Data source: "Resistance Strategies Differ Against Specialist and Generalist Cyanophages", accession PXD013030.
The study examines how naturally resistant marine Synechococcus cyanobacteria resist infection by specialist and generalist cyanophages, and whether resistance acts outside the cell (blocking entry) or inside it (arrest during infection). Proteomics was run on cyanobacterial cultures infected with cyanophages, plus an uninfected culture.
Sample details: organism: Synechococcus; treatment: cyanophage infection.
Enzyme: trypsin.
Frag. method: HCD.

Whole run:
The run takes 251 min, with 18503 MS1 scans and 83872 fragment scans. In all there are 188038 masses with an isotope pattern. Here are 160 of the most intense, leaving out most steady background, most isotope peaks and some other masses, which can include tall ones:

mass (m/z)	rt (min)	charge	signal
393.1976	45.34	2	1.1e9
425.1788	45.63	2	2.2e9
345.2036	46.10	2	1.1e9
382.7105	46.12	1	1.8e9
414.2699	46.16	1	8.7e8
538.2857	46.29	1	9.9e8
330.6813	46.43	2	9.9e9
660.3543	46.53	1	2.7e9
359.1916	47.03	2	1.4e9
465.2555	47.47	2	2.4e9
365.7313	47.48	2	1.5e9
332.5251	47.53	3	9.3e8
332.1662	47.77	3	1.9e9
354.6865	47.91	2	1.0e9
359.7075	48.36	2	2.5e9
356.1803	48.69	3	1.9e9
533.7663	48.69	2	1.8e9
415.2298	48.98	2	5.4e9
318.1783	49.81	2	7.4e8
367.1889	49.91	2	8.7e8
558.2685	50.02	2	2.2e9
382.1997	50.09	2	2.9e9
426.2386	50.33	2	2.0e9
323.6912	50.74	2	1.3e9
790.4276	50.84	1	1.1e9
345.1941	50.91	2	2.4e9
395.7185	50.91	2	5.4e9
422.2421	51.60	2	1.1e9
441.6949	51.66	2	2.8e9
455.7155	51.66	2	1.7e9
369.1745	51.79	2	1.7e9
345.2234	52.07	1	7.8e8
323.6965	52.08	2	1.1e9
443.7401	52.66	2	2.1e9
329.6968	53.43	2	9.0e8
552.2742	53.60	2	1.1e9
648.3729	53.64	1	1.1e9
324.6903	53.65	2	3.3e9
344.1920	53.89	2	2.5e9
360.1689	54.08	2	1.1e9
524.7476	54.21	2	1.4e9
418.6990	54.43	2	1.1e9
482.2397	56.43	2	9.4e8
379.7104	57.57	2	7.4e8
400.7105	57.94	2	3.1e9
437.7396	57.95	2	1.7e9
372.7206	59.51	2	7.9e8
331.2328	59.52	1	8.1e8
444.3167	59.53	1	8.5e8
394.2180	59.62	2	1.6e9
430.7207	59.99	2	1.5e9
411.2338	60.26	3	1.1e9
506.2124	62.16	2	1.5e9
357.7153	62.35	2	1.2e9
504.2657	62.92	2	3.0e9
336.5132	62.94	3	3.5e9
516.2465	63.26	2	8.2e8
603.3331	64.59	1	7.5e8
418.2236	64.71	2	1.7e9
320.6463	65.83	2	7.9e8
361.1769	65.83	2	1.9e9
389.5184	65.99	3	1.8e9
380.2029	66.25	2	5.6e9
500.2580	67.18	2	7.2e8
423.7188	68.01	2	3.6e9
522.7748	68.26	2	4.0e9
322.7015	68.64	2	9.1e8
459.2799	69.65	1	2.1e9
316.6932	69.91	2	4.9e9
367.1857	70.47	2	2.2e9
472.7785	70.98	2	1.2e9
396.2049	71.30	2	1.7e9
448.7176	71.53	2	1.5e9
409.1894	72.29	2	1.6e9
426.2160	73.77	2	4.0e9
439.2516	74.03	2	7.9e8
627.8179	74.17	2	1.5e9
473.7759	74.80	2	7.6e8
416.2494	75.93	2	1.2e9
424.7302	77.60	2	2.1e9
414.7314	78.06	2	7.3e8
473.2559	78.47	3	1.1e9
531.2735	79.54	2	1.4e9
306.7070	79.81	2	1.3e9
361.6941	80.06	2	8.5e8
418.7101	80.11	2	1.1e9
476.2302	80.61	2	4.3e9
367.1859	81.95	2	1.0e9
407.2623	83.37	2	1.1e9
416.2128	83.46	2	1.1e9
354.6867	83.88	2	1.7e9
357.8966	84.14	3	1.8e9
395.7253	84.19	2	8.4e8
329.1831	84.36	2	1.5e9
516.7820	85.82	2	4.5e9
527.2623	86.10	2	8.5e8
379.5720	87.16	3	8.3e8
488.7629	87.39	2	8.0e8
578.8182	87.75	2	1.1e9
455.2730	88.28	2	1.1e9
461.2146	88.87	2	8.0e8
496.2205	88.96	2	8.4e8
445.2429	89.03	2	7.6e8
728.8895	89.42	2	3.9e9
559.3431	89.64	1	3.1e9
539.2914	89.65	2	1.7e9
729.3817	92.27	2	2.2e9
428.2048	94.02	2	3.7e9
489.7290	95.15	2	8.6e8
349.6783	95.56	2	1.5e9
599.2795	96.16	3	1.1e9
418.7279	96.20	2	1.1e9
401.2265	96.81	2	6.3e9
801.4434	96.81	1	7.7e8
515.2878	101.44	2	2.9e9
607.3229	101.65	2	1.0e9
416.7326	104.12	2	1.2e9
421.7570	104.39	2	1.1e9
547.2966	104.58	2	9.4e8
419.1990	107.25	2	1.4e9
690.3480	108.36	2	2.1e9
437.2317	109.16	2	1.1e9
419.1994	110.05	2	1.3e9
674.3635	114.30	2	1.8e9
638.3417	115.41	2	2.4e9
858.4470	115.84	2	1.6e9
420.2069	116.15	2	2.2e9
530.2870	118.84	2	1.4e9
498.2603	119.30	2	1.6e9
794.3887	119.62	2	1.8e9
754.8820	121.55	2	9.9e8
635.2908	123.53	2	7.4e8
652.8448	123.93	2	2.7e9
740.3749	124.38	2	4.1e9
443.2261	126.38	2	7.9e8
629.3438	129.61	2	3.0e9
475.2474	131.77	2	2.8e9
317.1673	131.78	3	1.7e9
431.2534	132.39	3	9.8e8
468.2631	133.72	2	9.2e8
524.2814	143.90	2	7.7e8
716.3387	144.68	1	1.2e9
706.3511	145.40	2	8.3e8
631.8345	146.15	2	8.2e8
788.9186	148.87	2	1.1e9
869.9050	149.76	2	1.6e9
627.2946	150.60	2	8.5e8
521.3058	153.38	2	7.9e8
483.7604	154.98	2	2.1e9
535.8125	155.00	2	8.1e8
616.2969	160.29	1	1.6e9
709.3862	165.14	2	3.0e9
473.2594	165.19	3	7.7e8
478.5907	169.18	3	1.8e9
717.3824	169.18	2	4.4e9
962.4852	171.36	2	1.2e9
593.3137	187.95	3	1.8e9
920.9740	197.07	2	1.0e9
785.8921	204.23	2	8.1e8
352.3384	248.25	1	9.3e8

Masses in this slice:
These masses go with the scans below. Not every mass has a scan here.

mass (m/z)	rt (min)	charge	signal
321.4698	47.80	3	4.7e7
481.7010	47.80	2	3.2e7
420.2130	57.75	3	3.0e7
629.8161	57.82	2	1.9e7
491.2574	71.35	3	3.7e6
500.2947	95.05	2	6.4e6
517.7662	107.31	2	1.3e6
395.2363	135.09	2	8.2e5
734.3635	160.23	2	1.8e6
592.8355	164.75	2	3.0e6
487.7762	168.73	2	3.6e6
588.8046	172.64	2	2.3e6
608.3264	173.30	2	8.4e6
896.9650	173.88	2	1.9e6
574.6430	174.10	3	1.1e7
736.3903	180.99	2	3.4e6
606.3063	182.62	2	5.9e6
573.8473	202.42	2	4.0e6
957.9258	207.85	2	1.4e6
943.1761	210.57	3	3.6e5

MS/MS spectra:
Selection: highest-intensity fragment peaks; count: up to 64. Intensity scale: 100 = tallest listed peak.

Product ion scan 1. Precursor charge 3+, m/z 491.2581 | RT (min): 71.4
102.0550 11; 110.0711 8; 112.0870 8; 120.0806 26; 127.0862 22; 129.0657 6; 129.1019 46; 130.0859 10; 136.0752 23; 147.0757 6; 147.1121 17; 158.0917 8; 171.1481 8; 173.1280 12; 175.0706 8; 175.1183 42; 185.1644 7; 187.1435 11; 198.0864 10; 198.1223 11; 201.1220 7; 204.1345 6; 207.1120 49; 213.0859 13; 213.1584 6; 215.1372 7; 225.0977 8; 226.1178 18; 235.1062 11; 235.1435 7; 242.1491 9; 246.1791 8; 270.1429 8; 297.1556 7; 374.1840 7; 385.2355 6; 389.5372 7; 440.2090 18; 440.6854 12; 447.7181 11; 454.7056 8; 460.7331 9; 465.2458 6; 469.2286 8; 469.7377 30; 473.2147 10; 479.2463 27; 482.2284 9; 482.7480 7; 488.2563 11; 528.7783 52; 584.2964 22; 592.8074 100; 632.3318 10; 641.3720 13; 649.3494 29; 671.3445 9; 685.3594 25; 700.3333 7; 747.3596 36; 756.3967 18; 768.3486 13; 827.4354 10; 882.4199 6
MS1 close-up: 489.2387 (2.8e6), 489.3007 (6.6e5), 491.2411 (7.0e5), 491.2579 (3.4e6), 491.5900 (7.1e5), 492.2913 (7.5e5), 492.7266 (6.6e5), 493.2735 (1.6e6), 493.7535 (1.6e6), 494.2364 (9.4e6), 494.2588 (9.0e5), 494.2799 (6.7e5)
What each peak is: 175.1183 y1+ +R, 488.2563 y4+ +GQQ, 700.3333 y6+ +PD, 479.2463 y8++ +TR, 528.7783 y9++ +V, 592.8074 y10++ +Q, 649.3494 y11++ +I, 175.0706 b2+ +SS, 158.0917 y1-NH3+, 584.2964 y10-NH3++, 270.1429 b3-H2O+, 147.0757 a2+, 112.0870 imm. R-NH3
Likeliest peptide: SSIQVTRPDGQQR
Assignment confidence: 0.99

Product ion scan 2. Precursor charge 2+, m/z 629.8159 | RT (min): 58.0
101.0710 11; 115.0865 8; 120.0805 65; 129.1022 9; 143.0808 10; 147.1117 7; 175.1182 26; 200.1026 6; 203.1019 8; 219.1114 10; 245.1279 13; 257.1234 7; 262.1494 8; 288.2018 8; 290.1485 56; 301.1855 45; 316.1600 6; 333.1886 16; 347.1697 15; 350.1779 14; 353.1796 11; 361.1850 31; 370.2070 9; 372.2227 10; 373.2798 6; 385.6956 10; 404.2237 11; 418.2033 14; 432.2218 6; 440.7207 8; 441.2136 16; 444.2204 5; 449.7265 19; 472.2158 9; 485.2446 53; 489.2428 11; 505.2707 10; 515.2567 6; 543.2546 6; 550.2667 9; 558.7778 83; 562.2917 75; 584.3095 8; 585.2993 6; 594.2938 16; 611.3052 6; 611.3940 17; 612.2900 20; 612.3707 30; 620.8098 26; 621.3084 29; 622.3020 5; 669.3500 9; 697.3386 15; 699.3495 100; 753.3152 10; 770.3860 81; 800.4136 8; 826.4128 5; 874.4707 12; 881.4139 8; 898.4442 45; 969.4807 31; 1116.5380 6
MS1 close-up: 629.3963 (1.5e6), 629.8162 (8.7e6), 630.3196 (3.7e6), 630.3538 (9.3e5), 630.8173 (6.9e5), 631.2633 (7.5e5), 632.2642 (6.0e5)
What each peak is: 175.1182 y1+ +R, 262.1494 y2+ +S, 333.1886 y3+ +A, 404.2237 y4+ +A, 505.2707 y5+ +T, 562.2917 y6+ +G, 699.3495 y7+ +H, 350.1779 y7++, 770.3860 y8+ +A, 385.6956 y8++, 898.4442 y9+ +Q, 449.7265 y9++, 969.4807 y10+ +A, 485.2446 y10++, 558.7778 y11++ +F, 594.2938 y12++ +A, 143.0808 b2+ +AA, 290.1485 b3+ +F, 361.1850 b4+ +A, 489.2428 b5+ +Q, 697.3386 b7+ +AH, 316.1600 y3-NH3+, 881.4139 y9-NH3+, 440.7207 y9-H2O++, 441.2136 y9-NH3++, 550.2667 y11-NH3++, 472.2158 b5-NH3+, 543.2546 b6-NH3+, 115.0865 a2+, 620.8098 parent-H2O++, 200.1026 int(AQ), 219.1114 int(AF), 347.1697 int(FAQ), 418.2033 int(AFAQ), 101.0710 imm. Q, 120.0805 imm. F, 621.3084 parent-H2O++ isotope
Likeliest peptide: AAFAQAHGTAASR
Assignment confidence: 0.99

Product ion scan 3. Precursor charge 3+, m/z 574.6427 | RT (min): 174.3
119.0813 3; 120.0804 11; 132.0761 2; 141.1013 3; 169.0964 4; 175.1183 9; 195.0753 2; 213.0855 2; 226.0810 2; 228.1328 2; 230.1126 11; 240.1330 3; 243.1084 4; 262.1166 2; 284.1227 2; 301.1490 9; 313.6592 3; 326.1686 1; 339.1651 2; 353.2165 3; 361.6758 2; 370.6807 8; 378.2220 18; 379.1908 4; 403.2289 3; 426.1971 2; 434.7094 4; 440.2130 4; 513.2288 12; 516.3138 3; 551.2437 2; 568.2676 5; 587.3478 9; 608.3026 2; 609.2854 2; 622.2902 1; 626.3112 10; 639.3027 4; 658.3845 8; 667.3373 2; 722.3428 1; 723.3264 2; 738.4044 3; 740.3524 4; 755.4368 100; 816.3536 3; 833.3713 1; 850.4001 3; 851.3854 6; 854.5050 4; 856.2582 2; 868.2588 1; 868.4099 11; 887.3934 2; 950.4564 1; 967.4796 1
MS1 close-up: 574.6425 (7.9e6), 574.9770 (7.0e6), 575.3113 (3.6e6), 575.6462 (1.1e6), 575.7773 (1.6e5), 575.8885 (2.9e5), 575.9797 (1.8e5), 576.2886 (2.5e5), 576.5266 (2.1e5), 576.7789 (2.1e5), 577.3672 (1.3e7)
What each peak is: -
Likeliest peptide: no reliable match

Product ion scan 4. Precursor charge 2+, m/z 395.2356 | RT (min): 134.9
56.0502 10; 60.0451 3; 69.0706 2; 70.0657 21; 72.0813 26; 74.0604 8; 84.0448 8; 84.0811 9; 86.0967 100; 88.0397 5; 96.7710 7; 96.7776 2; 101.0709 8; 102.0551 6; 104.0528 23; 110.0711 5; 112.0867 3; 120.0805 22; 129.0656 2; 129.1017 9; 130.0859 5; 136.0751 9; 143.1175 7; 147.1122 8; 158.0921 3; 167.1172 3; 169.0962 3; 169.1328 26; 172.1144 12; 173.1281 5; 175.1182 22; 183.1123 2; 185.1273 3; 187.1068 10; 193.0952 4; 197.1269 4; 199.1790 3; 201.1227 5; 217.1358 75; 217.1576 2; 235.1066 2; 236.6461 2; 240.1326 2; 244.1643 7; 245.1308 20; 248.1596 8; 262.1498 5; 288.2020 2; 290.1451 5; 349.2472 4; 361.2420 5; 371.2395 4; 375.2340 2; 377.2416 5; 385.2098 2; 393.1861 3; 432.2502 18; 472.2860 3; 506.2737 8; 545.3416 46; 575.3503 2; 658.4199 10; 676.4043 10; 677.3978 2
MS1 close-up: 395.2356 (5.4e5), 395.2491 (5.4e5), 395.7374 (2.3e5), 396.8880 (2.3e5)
What each peak is: 175.1182 y1+ +R, 288.2020 y2+ +L, 375.2340 y3+ +S, 432.2502 y4+ +G, 545.3416 y5+ +L, 658.4199 y6+ +L, 245.1308 b2+ +ML, 158.0921 y1-NH3+, 217.1358 a2+, 173.1281 int(SL-CO), 183.1123 int(SL-H2O), 201.1227 int(SL), 60.0451 imm. S, 86.0967 imm. L/I, 104.0528 imm. M, 112.0867 imm. R-NH3
Likeliest peptide: MLLGSLR
Assignment confidence: 0.99

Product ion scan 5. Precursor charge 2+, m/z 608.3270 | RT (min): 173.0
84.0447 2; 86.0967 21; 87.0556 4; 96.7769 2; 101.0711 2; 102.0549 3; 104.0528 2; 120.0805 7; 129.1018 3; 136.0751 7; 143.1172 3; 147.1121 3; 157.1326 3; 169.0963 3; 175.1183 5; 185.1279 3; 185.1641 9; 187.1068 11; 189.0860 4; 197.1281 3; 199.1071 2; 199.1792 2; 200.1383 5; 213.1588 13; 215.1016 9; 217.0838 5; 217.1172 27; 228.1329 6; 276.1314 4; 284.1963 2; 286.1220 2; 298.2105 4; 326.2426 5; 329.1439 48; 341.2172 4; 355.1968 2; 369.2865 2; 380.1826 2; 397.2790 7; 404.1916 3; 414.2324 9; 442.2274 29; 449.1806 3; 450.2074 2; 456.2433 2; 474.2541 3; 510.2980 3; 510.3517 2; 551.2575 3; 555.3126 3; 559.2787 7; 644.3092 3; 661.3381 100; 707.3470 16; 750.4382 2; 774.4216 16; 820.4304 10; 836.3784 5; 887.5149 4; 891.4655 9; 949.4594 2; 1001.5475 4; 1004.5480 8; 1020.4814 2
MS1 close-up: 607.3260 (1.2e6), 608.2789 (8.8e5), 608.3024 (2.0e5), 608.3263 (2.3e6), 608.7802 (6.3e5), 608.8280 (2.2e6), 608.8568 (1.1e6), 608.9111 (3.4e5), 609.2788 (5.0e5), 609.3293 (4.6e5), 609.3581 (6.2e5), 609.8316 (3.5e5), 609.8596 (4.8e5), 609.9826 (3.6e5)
What each peak is: 175.1183 y1+ +R, 661.3381 y6+, 774.4216 y7+ +I, 1001.5475 y9+ +NL, 215.1016 b2+ +DV, 329.1439 b3+ +N, 442.2274 b4+ +L, 555.3126 b5+ +I, 644.3092 y6-NH3+, 187.1068 a2+, 414.2324 a4+, 200.1383 int(NL-CO), 228.1329 int(NL), 276.1314 int(FAG), 341.2172 int(NLI), 86.0967 imm. L/I, 87.0556 imm. N, 120.0805 imm. F
Likeliest peptide: DVNLIPFAGNR
Assignment confidence: 0.99
Probable co-eluting peptide: VLLALVGTGMSR [z=2] - 213.1588 b2+, 326.2426 b3+, 397.2790 b4+, 450.2074 y4+, 551.2575 y5+, 707.3470 y7+, 820.4304 y8+, 891.4655 y9+, 1004.5480 y10+

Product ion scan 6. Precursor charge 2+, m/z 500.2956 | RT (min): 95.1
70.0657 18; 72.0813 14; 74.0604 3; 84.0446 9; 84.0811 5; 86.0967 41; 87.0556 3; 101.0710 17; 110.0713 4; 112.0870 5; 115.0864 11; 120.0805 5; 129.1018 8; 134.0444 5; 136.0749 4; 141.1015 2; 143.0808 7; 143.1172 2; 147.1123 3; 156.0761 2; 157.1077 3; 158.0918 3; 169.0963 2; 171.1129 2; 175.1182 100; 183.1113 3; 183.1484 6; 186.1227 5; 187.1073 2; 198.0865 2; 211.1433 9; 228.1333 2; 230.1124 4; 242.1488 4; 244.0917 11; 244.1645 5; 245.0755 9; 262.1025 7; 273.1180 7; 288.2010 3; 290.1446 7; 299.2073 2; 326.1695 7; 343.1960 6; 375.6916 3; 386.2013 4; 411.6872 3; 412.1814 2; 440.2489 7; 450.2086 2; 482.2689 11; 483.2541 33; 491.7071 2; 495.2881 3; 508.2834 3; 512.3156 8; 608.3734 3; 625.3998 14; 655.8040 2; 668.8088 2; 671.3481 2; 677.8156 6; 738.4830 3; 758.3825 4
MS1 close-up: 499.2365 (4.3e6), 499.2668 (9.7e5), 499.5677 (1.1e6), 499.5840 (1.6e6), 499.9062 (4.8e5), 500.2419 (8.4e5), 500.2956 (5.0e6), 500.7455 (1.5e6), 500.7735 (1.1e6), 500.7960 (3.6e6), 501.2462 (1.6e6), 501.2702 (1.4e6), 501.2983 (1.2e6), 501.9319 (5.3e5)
What each peak is: 134.0444 y1+ +D, 262.1025 y2+ +Q, 171.1129 b1+ +(+57.02)-I, 512.3156 b4+ +NKV, 625.3998 b5+ +I, 738.4830 b6+ +I, 244.0917 y2-H2O+, 245.0755 y2-NH3+, 495.2881 b4-NH3+, 608.3734 b5-NH3+, 143.1172 a1+, 72.0813 imm. V, 84.0446 imm. Q-NH3, 84.0811 imm. K-NH3, 86.0967 imm. L/I, 87.0556 imm. N, 101.0710 imm. Q
Likeliest peptide: (+57.02)-INKVIIQD
Assignment confidence: 0.50
Close rivals: INK(+57.02)VIIQD, 0.25
The peaks do not settle the modification site.

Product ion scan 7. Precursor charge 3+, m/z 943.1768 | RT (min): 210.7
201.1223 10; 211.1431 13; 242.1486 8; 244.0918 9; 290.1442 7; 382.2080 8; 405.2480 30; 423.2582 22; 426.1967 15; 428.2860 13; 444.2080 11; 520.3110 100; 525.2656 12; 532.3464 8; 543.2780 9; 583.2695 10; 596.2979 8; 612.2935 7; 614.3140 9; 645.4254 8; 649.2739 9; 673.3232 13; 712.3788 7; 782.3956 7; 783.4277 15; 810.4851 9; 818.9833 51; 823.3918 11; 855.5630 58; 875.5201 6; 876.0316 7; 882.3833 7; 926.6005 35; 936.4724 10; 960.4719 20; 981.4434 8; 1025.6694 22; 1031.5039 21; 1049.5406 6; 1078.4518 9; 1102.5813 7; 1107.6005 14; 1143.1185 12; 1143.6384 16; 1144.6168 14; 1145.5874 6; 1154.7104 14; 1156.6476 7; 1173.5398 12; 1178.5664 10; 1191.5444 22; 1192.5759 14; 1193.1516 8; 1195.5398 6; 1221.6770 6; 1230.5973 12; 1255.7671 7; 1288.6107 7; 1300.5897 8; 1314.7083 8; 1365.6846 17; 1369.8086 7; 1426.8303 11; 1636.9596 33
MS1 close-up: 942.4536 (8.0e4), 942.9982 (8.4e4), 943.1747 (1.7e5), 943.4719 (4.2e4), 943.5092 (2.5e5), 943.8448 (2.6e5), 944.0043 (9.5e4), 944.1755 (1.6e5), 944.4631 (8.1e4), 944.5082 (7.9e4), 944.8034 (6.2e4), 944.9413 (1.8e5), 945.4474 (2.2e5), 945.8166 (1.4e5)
What each peak is: 532.3464 y4+, 645.4254 y5+ +I, 855.5630 y7+ +PI, 428.2860 y7++, 926.6005 y8+ +A, 1025.6694 y9+ +V, 1154.7104 y10+ +E, 1255.7671 y11+ +T, 1369.8086 y12+ +N, 1426.8303 y13+ +G, 1636.9596 y15+ +PL, 818.9833 y15++, 875.5201 y16++ +L, 1107.6005 y20++, 1143.1185 y21++ +A, 201.1223 b2+ +SL, 444.2080 b5+ +GGE, 543.2780 b6+ +V, 614.3140 b7+ +A, 1078.4518 b11+, 1191.5444 b12+ +L, 1288.6107 b13+ +P, 426.1967 b5-H2O+, 525.2656 b6-H2O+, 596.2979 b7-H2O+, 1173.5398 b12-H2O+, 211.1431 int(LP), 244.0918 int(GGE), 382.2080 int(PLGN), 612.2935 int(PLGNTE)
Likeliest peptide: SLGGEVAGEDYLPLGNTEVAPIISK(+57.02)IK
Assignment confidence: 0.65
Close rivals: SLGGEVAGEDYLPLGNTEVAPIISKIK(+57.02), 0.05
The peaks do not settle the modification site.

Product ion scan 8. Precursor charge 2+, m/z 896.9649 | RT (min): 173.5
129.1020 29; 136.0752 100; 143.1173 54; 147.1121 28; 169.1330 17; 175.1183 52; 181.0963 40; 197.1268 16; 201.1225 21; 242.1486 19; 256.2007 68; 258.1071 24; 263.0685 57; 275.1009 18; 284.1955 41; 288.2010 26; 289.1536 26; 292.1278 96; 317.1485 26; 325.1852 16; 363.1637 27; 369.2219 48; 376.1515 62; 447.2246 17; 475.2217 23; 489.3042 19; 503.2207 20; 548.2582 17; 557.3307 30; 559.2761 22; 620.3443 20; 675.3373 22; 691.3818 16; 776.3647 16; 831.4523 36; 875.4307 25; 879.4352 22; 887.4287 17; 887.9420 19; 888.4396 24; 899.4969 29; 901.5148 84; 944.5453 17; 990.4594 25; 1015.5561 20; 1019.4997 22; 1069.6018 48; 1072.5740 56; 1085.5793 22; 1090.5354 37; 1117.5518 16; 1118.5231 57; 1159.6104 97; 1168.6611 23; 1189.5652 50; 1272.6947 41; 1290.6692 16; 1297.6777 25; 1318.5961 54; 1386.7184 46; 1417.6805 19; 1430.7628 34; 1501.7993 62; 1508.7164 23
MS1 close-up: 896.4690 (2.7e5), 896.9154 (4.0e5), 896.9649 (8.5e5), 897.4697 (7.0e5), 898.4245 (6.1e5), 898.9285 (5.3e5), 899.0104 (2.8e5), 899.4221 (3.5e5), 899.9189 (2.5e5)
What each peak is: 147.1121 y1+ +K, 489.3042 y5+, 620.3443 y6+ +M, 691.3818 y7+ +A, 901.5148 y9+ +PL, 1015.5561 y10+ +N, 1072.5740 y11+ +G, 1159.6104 y12+ +S, 1272.6947 y13+ +L, 1430.7628 y15+ +GT, 1501.7993 y16+ +A, 292.1278 b2+ +YQ, 363.1637 b3+ +A, 129.1020 y1-H2O+, 275.1009 b2-NH3+, 503.2207 b5-H2O+, 242.1486 int(AGI), 325.1852 int(NPL), 136.0752 imm. Y
Likeliest peptide: YQAGTLSGNPLAMTAGIK
Assignment confidence: 0.99

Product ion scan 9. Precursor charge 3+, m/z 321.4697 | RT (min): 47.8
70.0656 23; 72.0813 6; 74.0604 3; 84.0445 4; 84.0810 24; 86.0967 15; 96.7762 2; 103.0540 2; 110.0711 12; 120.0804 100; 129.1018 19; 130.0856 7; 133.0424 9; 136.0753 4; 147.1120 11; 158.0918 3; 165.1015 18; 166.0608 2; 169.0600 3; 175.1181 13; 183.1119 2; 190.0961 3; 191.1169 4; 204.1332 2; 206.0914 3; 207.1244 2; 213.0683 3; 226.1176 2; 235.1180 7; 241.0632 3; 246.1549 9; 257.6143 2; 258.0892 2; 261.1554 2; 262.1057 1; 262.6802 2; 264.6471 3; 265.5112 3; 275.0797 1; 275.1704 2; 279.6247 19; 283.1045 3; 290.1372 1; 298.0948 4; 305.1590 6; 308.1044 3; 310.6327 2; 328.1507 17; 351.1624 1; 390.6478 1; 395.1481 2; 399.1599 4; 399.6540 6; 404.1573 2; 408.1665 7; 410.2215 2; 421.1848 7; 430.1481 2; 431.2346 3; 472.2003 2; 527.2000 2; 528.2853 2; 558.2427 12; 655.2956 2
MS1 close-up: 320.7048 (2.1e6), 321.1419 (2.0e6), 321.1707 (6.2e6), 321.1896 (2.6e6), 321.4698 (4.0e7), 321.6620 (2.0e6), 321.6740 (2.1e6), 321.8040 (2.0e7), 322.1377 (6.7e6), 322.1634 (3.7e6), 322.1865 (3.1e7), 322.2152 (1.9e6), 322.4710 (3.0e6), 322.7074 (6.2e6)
What each peak is: 147.1120 y1+ +K, 74.0604 y1++, 261.1554 y2+ +N, 421.1848 y3+ +C(+57.02), 558.2427 y4+ +H, 279.6247 y4++, 655.2956 y5+ +P, 328.1507 y5++, 408.1665 y6++ +C(+57.02), 308.1044 b2+ +FC(+57.02), 129.1018 y1-H2O+, 130.0856 y1-NH3+, 404.1573 y3-NH3+, 399.6540 y6-NH3++, 207.1244 int(PH-CO), 235.1180 int(PH), 258.0892 int(C(+57.02)P), 275.0797 int(C(+57.02)N), 298.0948 int(HC(+57.02)), 395.1481 int(C(+57.02)PH), 70.0656 imm. P, 84.0810 imm. K-NH3, 110.0711 imm. H, 120.0804 imm. F, 133.0424 imm. C(cam)
Likeliest peptide: FC(+57.02)PHC(+57.02)NK
Assignment confidence: 0.99

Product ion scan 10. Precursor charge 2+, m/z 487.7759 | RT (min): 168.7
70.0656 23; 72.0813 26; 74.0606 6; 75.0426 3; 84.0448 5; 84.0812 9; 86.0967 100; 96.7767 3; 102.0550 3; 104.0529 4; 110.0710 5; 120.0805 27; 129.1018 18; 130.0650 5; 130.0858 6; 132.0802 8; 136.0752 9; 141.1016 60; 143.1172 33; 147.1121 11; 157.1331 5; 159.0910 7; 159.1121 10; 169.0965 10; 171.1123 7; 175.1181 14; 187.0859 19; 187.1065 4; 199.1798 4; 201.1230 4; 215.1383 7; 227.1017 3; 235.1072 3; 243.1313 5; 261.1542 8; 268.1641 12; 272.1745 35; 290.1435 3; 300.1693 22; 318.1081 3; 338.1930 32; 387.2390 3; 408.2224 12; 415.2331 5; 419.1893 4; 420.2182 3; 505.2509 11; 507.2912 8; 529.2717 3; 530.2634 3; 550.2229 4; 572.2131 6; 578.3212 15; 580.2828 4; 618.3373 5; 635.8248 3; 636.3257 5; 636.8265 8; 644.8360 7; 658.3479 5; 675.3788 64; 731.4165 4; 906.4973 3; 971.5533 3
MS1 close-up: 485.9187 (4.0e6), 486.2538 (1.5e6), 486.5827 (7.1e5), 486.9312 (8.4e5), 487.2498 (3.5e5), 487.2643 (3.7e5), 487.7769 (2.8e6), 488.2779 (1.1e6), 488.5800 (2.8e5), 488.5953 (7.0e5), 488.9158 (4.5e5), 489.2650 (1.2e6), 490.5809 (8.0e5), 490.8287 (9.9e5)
What each peak is: 147.1121 y1+ +K, 261.1542 y2+ +N, 408.2224 y3+ +F, 507.2912 y4+ +V, 578.3212 y5+ +A, 675.3788 y6+ +P, 338.1930 y6++, 300.1693 b2+ +LW, 129.1018 y1-H2O+, 130.0858 y1-NH3+, 658.3479 y6-NH3+, 272.1745 a2+, 141.1016 int(PA-CO), 143.1172 int(AV-CO), 169.0965 int(PA), 171.1123 int(AV), 268.1641 int(PAV), 415.2331 int(PAVF), 529.2717 int(PAVFN), 70.0656 imm. P, 72.0813 imm. V, 84.0812 imm. K-NH3, 86.0967 imm. L/I, 120.0805 imm. F, 159.0910 imm. W
Likeliest peptide: LWPAVFNK
Assignment confidence: 0.99

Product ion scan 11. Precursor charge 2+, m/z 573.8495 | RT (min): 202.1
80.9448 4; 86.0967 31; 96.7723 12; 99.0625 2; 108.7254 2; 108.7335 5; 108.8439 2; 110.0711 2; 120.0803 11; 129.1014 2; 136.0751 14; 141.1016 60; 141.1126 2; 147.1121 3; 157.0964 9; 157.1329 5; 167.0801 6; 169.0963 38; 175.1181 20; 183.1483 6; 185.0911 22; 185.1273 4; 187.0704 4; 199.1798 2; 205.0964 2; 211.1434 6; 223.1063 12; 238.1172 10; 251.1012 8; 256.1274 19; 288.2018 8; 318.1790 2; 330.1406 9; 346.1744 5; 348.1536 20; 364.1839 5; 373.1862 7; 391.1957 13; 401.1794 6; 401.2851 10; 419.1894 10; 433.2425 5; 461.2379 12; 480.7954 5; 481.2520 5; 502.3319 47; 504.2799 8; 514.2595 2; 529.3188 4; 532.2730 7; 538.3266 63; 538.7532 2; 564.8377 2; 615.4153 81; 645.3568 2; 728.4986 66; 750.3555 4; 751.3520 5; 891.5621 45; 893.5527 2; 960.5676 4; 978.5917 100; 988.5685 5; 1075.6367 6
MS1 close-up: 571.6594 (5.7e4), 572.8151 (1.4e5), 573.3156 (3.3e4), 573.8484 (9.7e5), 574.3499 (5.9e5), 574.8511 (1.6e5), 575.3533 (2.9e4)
What each peak is: 175.1181 y1+ +R, 288.2018 y2+ +I, 401.2851 y3+ +L, 502.3319 y4+ +T, 615.4153 y5+ +L, 728.4986 y6+ +L, 891.5621 y7+ +Y, 978.5917 y8+ +S, 1075.6367 y9+ +P, 538.3266 y9++, 169.0963 b2+ +AP, 256.1274 b3+ +S, 419.1894 b4+ +Y, 532.2730 b5+ +L, 645.3568 b6+ +L, 480.7954 y8-H2O++, 529.3188 y9-H2O++, 238.1172 b3-H2O+, 401.1794 b4-H2O+, 514.2595 b5-H2O+, 141.1016 a2+, 391.1957 a4+, 504.2799 a5+, 564.8377 parent-H2O++, 157.0964 int(PS-CO), 167.0801 int(PS-H2O), 185.0911 int(PS), 223.1063 int(SY-CO), 251.1012 int(SY), 330.1406 int(PSY-H2O), 346.1744 int(SYL-H2O), 348.1536 int(PSY), 364.1839 int(SYL), 461.2379 int(PSYL), 86.0967 imm. L/I, 136.0751 imm. Y
Likeliest peptide: APSYLLTLIR
Assignment confidence: 0.99

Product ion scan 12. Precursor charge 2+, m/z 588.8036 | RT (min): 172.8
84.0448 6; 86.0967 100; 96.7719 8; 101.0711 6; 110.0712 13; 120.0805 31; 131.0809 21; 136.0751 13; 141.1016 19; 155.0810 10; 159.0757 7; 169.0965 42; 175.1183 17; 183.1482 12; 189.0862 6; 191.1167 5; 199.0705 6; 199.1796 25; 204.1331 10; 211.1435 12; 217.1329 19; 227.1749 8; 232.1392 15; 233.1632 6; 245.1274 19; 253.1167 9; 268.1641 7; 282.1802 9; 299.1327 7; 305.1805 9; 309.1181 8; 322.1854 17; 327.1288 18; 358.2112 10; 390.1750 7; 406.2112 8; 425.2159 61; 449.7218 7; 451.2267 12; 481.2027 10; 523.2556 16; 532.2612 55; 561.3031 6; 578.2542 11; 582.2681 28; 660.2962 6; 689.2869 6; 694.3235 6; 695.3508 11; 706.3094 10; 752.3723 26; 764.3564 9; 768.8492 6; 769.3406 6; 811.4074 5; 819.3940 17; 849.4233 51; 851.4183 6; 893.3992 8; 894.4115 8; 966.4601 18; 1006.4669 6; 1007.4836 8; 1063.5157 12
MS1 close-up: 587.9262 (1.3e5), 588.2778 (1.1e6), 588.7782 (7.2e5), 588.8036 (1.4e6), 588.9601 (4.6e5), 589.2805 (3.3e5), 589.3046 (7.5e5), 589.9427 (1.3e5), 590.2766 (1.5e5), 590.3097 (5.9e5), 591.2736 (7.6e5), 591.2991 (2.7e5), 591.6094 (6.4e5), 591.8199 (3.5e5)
What each peak is: 253.1167 y2+ +SF, 390.1750 y3+ +H, 578.2542 y5+ +ST, 706.3094 y6+ +Q, 819.3940 y7+ +L, 966.4601 y8+ +F, 1063.5157 y9+ +P, 532.2612 y9++, 211.1435 b2+ +IP, 358.2112 b3+ +F, 689.2869 y6-NH3+, 523.2556 y9-H2O++, 183.1482 a2+, 84.0448 imm. Q-NH3, 86.0967 imm. L/I, 101.0711 imm. Q, 110.0712 imm. H, 120.0805 imm. F
Likeliest peptide: IPFLQSTHSF
Assignment confidence: 0.99

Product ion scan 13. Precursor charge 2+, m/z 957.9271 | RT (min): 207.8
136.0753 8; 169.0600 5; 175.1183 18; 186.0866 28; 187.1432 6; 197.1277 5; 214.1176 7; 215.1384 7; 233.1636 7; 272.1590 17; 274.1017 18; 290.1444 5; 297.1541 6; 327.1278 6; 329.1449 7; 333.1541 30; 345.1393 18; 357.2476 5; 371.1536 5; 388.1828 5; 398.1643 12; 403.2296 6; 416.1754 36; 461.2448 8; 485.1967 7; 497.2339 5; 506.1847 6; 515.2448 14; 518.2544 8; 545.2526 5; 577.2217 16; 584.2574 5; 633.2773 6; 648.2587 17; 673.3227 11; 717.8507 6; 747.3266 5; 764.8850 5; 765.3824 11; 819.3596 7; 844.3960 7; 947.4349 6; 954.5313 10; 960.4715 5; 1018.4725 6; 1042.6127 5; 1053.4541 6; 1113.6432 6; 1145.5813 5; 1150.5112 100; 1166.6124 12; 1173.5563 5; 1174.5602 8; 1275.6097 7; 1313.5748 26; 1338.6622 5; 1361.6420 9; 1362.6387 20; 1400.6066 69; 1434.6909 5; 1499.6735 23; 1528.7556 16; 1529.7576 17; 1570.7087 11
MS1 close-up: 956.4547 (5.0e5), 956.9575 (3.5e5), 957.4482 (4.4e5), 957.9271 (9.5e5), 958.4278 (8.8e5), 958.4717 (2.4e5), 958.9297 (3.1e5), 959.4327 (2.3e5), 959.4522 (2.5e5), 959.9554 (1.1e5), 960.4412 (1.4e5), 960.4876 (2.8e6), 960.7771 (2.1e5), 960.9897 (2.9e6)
What each peak is: 175.1183 y1+ +R, 290.1444 y2+ +D, 403.2296 y3+ +L, 518.2544 y4+ +D, 633.2773 y5+ +D, 819.3596 y6+ +W, 1053.4541 y8+ +SF, 1150.5112 y9+ +P, 1313.5748 y10+ +Y, 1400.6066 y11+ +S, 1499.6735 y12+ +V, 1570.7087 y13+ +A, 274.1017 b3+ +SDA, 345.1393 b4+ +A, 416.1754 b5+ +A, 515.2448 b6+ +V, 327.1278 b4-H2O+, 398.1643 b5-H2O+, 497.2339 b6-H2O+, 747.3266 b8-H2O+, 388.1828 a5+, 214.1176 int(AAA), 329.1449 int(DAAA), 136.0753 imm. Y
Likeliest peptide: SDAAAVSYPSFWDDLDR
Assignment confidence: 0.99

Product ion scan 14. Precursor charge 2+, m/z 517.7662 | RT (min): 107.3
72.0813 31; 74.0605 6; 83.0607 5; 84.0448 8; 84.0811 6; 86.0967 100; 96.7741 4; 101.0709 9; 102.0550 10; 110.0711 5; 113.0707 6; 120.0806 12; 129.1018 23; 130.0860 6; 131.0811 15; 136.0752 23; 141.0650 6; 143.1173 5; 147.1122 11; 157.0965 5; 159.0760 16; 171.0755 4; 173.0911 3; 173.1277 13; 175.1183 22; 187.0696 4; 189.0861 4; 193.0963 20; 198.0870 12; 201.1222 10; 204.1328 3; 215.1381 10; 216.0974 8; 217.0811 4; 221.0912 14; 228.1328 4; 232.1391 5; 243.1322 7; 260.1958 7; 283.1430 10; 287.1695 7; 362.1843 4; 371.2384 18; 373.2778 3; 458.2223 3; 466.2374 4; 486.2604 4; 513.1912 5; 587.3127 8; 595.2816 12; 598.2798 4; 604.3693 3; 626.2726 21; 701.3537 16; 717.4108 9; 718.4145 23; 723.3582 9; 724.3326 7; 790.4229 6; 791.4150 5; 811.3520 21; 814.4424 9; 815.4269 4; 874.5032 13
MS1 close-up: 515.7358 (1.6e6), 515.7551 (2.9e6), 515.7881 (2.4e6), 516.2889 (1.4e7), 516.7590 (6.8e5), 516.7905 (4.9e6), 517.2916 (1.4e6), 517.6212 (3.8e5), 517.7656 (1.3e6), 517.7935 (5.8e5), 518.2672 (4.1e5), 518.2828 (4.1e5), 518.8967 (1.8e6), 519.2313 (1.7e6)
What each peak is: 175.1183 y1+ +R, 371.2384 y3+ +PV, 486.2604 y4+ +D, 587.3127 y5+ +T, 701.3537 y6+ +N, 814.4424 y7+ +L, 221.0912 b2+ +GY, 193.0963 a2+, 72.0813 imm. V, 74.0605 imm. T, 86.0967 imm. L/I, 136.0752 imm. Y
Likeliest peptide: GYLNTDPVR
Assignment confidence: 0.99

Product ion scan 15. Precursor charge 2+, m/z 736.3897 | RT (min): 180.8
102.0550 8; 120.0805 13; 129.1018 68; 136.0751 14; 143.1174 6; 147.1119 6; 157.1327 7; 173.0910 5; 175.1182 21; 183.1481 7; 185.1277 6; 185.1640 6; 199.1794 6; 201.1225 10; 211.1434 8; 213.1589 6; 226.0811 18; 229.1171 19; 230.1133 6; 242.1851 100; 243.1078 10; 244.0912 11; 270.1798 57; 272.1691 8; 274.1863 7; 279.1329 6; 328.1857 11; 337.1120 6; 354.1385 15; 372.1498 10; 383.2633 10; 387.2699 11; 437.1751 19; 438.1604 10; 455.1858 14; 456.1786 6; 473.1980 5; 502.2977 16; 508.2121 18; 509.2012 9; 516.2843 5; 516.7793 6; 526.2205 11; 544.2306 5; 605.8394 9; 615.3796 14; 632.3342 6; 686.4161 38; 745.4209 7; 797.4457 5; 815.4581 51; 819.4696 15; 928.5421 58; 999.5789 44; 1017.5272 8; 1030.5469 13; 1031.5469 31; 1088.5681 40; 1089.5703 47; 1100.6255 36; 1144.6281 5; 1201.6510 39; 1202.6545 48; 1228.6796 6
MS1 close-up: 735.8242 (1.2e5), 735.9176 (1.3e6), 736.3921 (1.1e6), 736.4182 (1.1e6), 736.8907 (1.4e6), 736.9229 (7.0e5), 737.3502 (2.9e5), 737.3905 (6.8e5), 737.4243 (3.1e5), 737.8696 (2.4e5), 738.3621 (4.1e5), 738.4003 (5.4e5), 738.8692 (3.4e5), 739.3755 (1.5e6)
What each peak is: 175.1182 y1+ +R, 274.1863 y2+ +V, 387.2699 y3+ +I, 502.2977 y4+ +D, 615.3796 y5+ +L, 686.4161 y6+ +A, 815.4581 y7+ +E, 928.5421 y8+ +L, 999.5789 y9+ +A, 1100.6255 y10+ +T, 1228.6796 y11+ +Q, 244.0912 b2+ +EN, 372.1498 b3+ +Q, 473.1980 b4+ +T, 544.2306 b5+ +A, 797.4457 y7-H2O+, 605.8394 y11-H2O++, 226.0811 b2-H2O+, 354.1385 b3-H2O+, 455.1858 b4-H2O+, 526.2205 b5-H2O+, 102.0550 a1+
Likeliest peptide: ENQTALEALDIVR
Assignment confidence: 0.99
Probable co-eluting peptide: VEVLGEVLVETQR [z=2] - 229.1171 b2+, 328.1857 b3+, 632.3342 y5+, 745.4209 y6+, 1030.5469 y9+

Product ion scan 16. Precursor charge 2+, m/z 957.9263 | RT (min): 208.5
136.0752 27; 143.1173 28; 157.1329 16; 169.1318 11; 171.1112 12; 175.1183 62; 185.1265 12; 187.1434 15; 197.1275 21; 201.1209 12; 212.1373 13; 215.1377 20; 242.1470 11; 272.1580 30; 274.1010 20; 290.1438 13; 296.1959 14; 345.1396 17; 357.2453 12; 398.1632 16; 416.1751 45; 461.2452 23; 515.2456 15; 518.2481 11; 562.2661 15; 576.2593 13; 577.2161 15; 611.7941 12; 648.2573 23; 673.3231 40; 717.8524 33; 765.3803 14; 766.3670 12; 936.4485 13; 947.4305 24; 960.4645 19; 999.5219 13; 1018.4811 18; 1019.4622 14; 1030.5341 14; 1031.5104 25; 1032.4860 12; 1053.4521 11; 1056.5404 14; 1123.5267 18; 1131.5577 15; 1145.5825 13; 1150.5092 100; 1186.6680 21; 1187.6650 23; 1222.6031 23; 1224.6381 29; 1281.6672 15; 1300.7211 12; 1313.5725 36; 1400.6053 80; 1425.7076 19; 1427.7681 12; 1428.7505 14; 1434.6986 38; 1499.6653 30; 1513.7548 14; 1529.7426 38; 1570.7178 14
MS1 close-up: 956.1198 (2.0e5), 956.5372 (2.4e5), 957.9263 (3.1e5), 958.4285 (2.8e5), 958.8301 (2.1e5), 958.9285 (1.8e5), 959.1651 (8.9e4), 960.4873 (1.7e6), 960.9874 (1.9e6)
Same precursor as scan 13. The peaks in common include scan 13's y2+, y4+, y8+, y9+, y10+, y11+, y12+ and y13+.
What each peak is: 175.1183 y1+ +R, 290.1438 y2+ +D, 518.2481 y4+ +DL, 1053.4521 y8+, 1150.5092 y9+ +P, 1313.5725 y10+ +Y, 1400.6053 y11+ +S, 1499.6653 y12+ +V, 1570.7178 y13+ +A, 274.1010 b3+ +SDA, 345.1396 b4+ +A, 416.1751 b5+ +A, 515.2456 b6+ +V, 398.1632 b5-H2O+, 242.1470 int(AAV), 136.0752 imm. Y
Likeliest peptide: SDAAAVSYPSFWDDLDR
Assignment confidence: 0.99

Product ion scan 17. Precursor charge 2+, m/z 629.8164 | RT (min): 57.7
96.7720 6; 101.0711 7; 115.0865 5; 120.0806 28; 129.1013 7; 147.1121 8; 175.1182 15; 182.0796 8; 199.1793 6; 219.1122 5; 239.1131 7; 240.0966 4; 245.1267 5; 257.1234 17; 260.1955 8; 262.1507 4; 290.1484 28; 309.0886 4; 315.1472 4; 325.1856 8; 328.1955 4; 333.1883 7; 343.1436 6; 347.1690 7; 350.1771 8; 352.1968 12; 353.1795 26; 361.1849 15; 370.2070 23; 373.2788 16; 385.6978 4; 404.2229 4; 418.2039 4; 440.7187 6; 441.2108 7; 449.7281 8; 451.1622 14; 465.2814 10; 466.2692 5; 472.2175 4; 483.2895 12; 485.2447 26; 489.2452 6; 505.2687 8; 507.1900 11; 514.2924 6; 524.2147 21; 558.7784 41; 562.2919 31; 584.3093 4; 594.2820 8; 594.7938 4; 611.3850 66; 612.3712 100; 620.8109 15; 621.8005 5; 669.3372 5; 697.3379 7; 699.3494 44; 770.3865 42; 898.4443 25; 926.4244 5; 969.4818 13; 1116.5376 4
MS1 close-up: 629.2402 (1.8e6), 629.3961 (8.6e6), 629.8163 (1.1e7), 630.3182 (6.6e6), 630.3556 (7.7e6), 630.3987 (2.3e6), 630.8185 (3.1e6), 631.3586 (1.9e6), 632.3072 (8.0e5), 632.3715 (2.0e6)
The same precursor as scan 2 and at about the same time. Recurring here: scan 2's y7++, y8+, y8++, y9+, y9++, y10+, y10++ and y11++.
What each peak is: 175.1182 y1+ +R, 262.1507 y2+ +S, 333.1883 y3+ +A, 404.2229 y4+ +A, 505.2687 y5+ +T, 562.2919 y6+ +G, 699.3494 y7+ +H, 350.1771 y7++, 770.3865 y8+ +A, 385.6978 y8++, 898.4443 y9+ +Q, 449.7281 y9++, 969.4818 y10+ +A, 485.2447 y10++, 558.7784 y11++ +F, 290.1484 b3+ +AAF, 361.1849 b4+ +A, 489.2452 b5+ +Q, 697.3379 b7+ +AH, 245.1267 y2-NH3+, 440.7187 y9-H2O++, 441.2108 y9-NH3++, 472.2175 b5-NH3+, 115.0865 a2+, 620.8109 parent-H2O++, 219.1122 int(AF), 347.1690 int(FAQ), 418.2039 int(AFAQ), 101.0711 imm. Q, 120.0806 imm. F
Likeliest peptide: AAFAQAHGTAASR
Assignment confidence: 0.99

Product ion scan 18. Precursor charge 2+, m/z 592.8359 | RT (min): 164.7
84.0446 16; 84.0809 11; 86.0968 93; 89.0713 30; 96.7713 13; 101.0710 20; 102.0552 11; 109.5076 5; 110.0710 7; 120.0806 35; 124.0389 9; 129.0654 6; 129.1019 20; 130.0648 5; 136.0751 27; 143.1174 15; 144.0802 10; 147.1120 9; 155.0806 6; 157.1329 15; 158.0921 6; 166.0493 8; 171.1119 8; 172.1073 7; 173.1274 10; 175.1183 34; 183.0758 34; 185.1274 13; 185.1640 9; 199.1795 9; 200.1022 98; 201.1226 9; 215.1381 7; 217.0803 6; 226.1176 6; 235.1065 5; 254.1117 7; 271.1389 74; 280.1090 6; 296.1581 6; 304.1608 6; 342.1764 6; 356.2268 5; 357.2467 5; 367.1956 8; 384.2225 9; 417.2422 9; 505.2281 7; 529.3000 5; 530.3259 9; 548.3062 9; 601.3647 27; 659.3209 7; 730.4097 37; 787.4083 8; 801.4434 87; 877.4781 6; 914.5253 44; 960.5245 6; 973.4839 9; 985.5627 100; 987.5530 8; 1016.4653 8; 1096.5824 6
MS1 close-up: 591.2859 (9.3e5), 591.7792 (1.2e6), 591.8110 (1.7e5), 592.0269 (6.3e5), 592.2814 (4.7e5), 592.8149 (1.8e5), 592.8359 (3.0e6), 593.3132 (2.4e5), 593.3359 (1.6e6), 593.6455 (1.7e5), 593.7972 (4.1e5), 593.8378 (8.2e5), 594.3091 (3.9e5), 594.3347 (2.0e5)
What each peak is: 175.1183 y1+ +R, 304.1608 y2+ +E, 417.2422 y3+ +L, 530.3259 y4+ +L, 601.3647 y5+ +A, 730.4097 y6+ +E, 801.4434 y7+ +A, 914.5253 y8+ +L, 985.5627 y9+ +A, 200.1022 b2+ +AQ, 271.1389 b3+ +A, 384.2225 b4+ +L, 158.0921 y1-NH3+, 548.3062 y10-H2O++, 183.0758 b2-NH3+, 254.1117 b3-NH3+, 367.1956 b4-NH3+, 172.1073 a2+, 356.2268 a4+, 157.1329 int(AL-CO), 185.1274 int(AL), 84.0446 imm. E-H2O, 86.0968 imm. L/I, 101.0710 imm. Q, 102.0552 imm. E
Likeliest peptide: AQALAEALLER
Assignment confidence: 0.99

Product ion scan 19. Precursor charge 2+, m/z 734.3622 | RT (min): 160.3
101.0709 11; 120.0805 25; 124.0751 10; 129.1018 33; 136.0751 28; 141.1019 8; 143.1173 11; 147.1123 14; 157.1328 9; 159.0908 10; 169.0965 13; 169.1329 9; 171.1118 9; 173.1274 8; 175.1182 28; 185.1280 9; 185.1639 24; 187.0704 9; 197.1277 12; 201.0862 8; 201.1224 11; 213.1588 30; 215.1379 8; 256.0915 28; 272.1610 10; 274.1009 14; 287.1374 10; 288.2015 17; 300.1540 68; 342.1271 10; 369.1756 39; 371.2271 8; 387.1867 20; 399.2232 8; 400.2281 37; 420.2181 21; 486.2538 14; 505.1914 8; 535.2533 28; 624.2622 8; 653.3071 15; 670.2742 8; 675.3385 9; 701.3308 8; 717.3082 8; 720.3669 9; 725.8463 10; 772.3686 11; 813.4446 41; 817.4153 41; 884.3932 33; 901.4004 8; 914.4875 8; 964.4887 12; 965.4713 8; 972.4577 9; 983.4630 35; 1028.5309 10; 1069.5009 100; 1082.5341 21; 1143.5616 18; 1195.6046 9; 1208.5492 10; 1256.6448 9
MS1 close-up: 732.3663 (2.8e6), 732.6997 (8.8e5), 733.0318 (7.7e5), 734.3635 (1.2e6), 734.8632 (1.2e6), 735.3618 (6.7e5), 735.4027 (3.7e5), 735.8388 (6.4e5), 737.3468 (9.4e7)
What each peak is: 175.1182 y1+ +R, 400.2281 y3+ +PQ, 701.3308 y5+ +WD, 772.3686 y6+ +A, 972.4577 y8+ +AE, 1069.5009 y9+ +P, 535.2533 y9++, 187.0704 b2+ +AD, 300.1540 b3+ +L, 399.2232 b4+ +V, 884.3932 y7-NH3+, 272.1610 a3+, 371.2271 a4+, 725.8463 parent-NH3++, 369.1756 int(PAEA), 101.0709 imm. Q, 159.0908 imm. W
Likeliest peptide: ADLVPAEAWDPQR
Assignment confidence: 0.99

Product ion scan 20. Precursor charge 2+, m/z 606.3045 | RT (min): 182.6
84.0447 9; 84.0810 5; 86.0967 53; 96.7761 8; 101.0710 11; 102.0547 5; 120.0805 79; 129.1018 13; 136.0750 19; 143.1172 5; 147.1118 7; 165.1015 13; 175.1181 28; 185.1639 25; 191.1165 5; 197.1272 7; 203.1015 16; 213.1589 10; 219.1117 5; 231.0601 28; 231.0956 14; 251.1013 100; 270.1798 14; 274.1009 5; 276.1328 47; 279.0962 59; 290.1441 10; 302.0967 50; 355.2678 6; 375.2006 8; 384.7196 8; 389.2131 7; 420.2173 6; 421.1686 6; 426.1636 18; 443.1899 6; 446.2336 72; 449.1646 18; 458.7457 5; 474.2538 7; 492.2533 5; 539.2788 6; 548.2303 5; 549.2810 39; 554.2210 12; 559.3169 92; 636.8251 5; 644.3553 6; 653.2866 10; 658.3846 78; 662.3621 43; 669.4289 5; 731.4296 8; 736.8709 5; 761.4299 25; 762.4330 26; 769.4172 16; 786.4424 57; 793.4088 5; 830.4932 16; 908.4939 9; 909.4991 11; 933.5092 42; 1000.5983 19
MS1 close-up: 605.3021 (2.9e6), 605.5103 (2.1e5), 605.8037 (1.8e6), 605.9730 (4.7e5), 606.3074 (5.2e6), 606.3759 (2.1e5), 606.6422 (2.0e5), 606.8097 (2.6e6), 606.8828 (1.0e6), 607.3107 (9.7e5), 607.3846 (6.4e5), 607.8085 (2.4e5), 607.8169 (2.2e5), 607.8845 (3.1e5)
What each peak is: 175.1181 y1+ +R, 290.1441 y2+ +D, 389.2131 y3+ +V, 446.2336 y4+ +G, 559.3169 y5+ +L, 658.3846 y6+ +V, 786.4424 y7+ +Q, 933.5092 y8+ +F, 279.0962 b2+ +DY, 426.1636 b3+ +F, 554.2210 b4+ +Q, 653.2866 b5+ +V, 769.4172 y7-NH3+, 384.7196 y7-H2O++, 458.7457 y8-NH3++, 251.1013 a2+, 185.1639 int(VL-CO), 213.1589 int(VL), 270.1798 int(VLG), 276.1328 int(FQ), 375.2006 int(FQV), 84.0447 imm. Q-NH3, 86.0967 imm. L/I, 101.0710 imm. Q, 120.0805 imm. F, 136.0750 imm. Y
Likeliest peptide: DYFQVLGVDR
Assignment confidence: 0.99

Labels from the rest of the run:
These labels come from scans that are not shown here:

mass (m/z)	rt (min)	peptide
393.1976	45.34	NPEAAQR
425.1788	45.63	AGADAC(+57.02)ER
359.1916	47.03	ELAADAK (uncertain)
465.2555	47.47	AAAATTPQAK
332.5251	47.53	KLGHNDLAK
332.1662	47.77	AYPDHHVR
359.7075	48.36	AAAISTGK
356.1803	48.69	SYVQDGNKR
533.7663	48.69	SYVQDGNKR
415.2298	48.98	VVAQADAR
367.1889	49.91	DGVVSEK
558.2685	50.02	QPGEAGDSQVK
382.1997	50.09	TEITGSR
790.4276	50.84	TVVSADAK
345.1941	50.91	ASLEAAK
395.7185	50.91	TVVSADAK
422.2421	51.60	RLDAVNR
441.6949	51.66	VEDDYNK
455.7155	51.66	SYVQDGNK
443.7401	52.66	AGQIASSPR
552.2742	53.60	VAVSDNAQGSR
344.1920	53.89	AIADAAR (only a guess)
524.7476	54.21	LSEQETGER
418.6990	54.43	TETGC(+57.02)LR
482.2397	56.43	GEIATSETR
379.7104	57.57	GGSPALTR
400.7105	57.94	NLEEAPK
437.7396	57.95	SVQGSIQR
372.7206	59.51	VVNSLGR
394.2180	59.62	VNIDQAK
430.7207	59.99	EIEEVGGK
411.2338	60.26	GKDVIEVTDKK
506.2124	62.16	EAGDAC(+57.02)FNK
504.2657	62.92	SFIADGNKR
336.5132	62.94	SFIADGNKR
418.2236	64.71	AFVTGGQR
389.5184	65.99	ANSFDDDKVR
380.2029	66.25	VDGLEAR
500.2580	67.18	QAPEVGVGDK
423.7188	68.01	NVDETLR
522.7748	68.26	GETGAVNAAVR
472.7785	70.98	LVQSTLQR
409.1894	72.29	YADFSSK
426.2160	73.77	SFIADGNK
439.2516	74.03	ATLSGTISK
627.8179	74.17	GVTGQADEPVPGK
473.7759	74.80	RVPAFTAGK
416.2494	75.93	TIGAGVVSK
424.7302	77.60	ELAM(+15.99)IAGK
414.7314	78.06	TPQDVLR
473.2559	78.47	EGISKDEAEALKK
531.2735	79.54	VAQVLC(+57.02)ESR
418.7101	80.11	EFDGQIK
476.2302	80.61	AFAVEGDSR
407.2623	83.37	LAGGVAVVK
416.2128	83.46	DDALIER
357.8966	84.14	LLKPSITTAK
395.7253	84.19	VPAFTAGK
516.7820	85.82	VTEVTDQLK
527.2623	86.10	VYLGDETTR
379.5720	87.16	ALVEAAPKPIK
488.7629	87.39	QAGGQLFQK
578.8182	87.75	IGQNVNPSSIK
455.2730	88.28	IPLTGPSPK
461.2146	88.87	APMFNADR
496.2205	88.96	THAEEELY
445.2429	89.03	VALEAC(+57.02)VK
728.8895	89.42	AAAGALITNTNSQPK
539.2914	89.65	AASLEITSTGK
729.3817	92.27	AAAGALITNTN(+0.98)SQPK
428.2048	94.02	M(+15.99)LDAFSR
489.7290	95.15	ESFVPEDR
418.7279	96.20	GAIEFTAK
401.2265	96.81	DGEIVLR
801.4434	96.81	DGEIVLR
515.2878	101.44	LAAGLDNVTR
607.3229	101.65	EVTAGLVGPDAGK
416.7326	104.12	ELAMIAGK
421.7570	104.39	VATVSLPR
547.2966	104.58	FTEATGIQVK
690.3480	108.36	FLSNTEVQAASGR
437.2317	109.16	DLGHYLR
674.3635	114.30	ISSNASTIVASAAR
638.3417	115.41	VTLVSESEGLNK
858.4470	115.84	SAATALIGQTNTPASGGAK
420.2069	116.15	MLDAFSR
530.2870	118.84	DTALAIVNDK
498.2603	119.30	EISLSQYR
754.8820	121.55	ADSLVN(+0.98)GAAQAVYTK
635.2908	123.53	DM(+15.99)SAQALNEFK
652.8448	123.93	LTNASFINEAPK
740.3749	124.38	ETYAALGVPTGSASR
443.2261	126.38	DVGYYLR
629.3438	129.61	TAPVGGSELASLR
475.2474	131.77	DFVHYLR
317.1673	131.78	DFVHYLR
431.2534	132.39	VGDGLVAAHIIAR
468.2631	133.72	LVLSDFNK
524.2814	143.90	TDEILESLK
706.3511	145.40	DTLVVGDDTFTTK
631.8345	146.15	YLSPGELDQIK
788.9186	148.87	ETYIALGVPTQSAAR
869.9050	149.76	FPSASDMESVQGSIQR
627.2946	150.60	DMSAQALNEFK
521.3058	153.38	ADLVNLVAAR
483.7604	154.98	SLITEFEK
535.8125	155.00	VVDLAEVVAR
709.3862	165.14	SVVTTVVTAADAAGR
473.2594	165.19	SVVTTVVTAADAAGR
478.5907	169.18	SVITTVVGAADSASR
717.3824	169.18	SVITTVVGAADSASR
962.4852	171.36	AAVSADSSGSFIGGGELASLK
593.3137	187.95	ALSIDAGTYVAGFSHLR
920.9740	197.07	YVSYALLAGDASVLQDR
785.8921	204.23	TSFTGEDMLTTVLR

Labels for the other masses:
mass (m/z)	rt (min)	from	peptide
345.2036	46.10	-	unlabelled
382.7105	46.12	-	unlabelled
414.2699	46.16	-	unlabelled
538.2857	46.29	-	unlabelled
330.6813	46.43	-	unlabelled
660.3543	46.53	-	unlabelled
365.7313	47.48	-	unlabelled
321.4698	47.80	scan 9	FC(+57.02)PHC(+57.02)NK
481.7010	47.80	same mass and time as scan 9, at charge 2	FC(+57.02)PHC(+57.02)NK
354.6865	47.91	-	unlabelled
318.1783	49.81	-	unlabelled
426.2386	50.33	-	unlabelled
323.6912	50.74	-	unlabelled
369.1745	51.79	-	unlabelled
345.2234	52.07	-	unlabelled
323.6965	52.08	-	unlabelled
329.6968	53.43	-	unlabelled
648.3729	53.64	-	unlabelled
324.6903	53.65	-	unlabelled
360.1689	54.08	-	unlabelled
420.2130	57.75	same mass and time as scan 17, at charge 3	AAFAQAHGTAASR
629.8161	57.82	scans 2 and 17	AAFAQAHGTAASR
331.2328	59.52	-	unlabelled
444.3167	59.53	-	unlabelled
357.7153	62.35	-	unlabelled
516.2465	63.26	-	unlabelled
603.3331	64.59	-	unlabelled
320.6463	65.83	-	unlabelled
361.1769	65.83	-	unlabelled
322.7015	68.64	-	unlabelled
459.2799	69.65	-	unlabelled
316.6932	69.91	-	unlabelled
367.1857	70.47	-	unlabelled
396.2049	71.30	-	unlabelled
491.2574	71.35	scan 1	SSIQVTRPDGQQR
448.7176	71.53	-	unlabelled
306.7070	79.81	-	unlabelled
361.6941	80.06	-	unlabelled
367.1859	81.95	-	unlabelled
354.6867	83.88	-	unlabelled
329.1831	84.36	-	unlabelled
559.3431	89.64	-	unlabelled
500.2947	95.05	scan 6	(+57.02)-INKVIIQD (uncertain)
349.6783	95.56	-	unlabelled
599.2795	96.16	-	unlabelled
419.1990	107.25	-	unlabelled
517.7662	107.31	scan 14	GYLNTDPVR
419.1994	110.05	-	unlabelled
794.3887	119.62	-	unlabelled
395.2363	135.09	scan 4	MLLGSLR
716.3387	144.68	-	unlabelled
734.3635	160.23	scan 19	ADLVPAEAWDPQR
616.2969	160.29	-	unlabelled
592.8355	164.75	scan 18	AQALAEALLER
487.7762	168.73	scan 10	LWPAVFNK
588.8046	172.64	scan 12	IPFLQSTHSF
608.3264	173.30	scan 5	DVNLIPFAGNR
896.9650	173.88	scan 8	YQAGTLSGNPLAMTAGIK
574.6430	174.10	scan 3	unlabelled
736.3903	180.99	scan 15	ENQTALEALDIVR
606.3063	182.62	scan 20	DYFQVLGVDR
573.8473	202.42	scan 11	APSYLLTLIR
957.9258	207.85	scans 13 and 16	SDAAAVSYPSFWDDLDR
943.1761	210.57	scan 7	SLGGEVAGEDYLPLGNTEVAPIISK(+57.02)IK (uncertain)
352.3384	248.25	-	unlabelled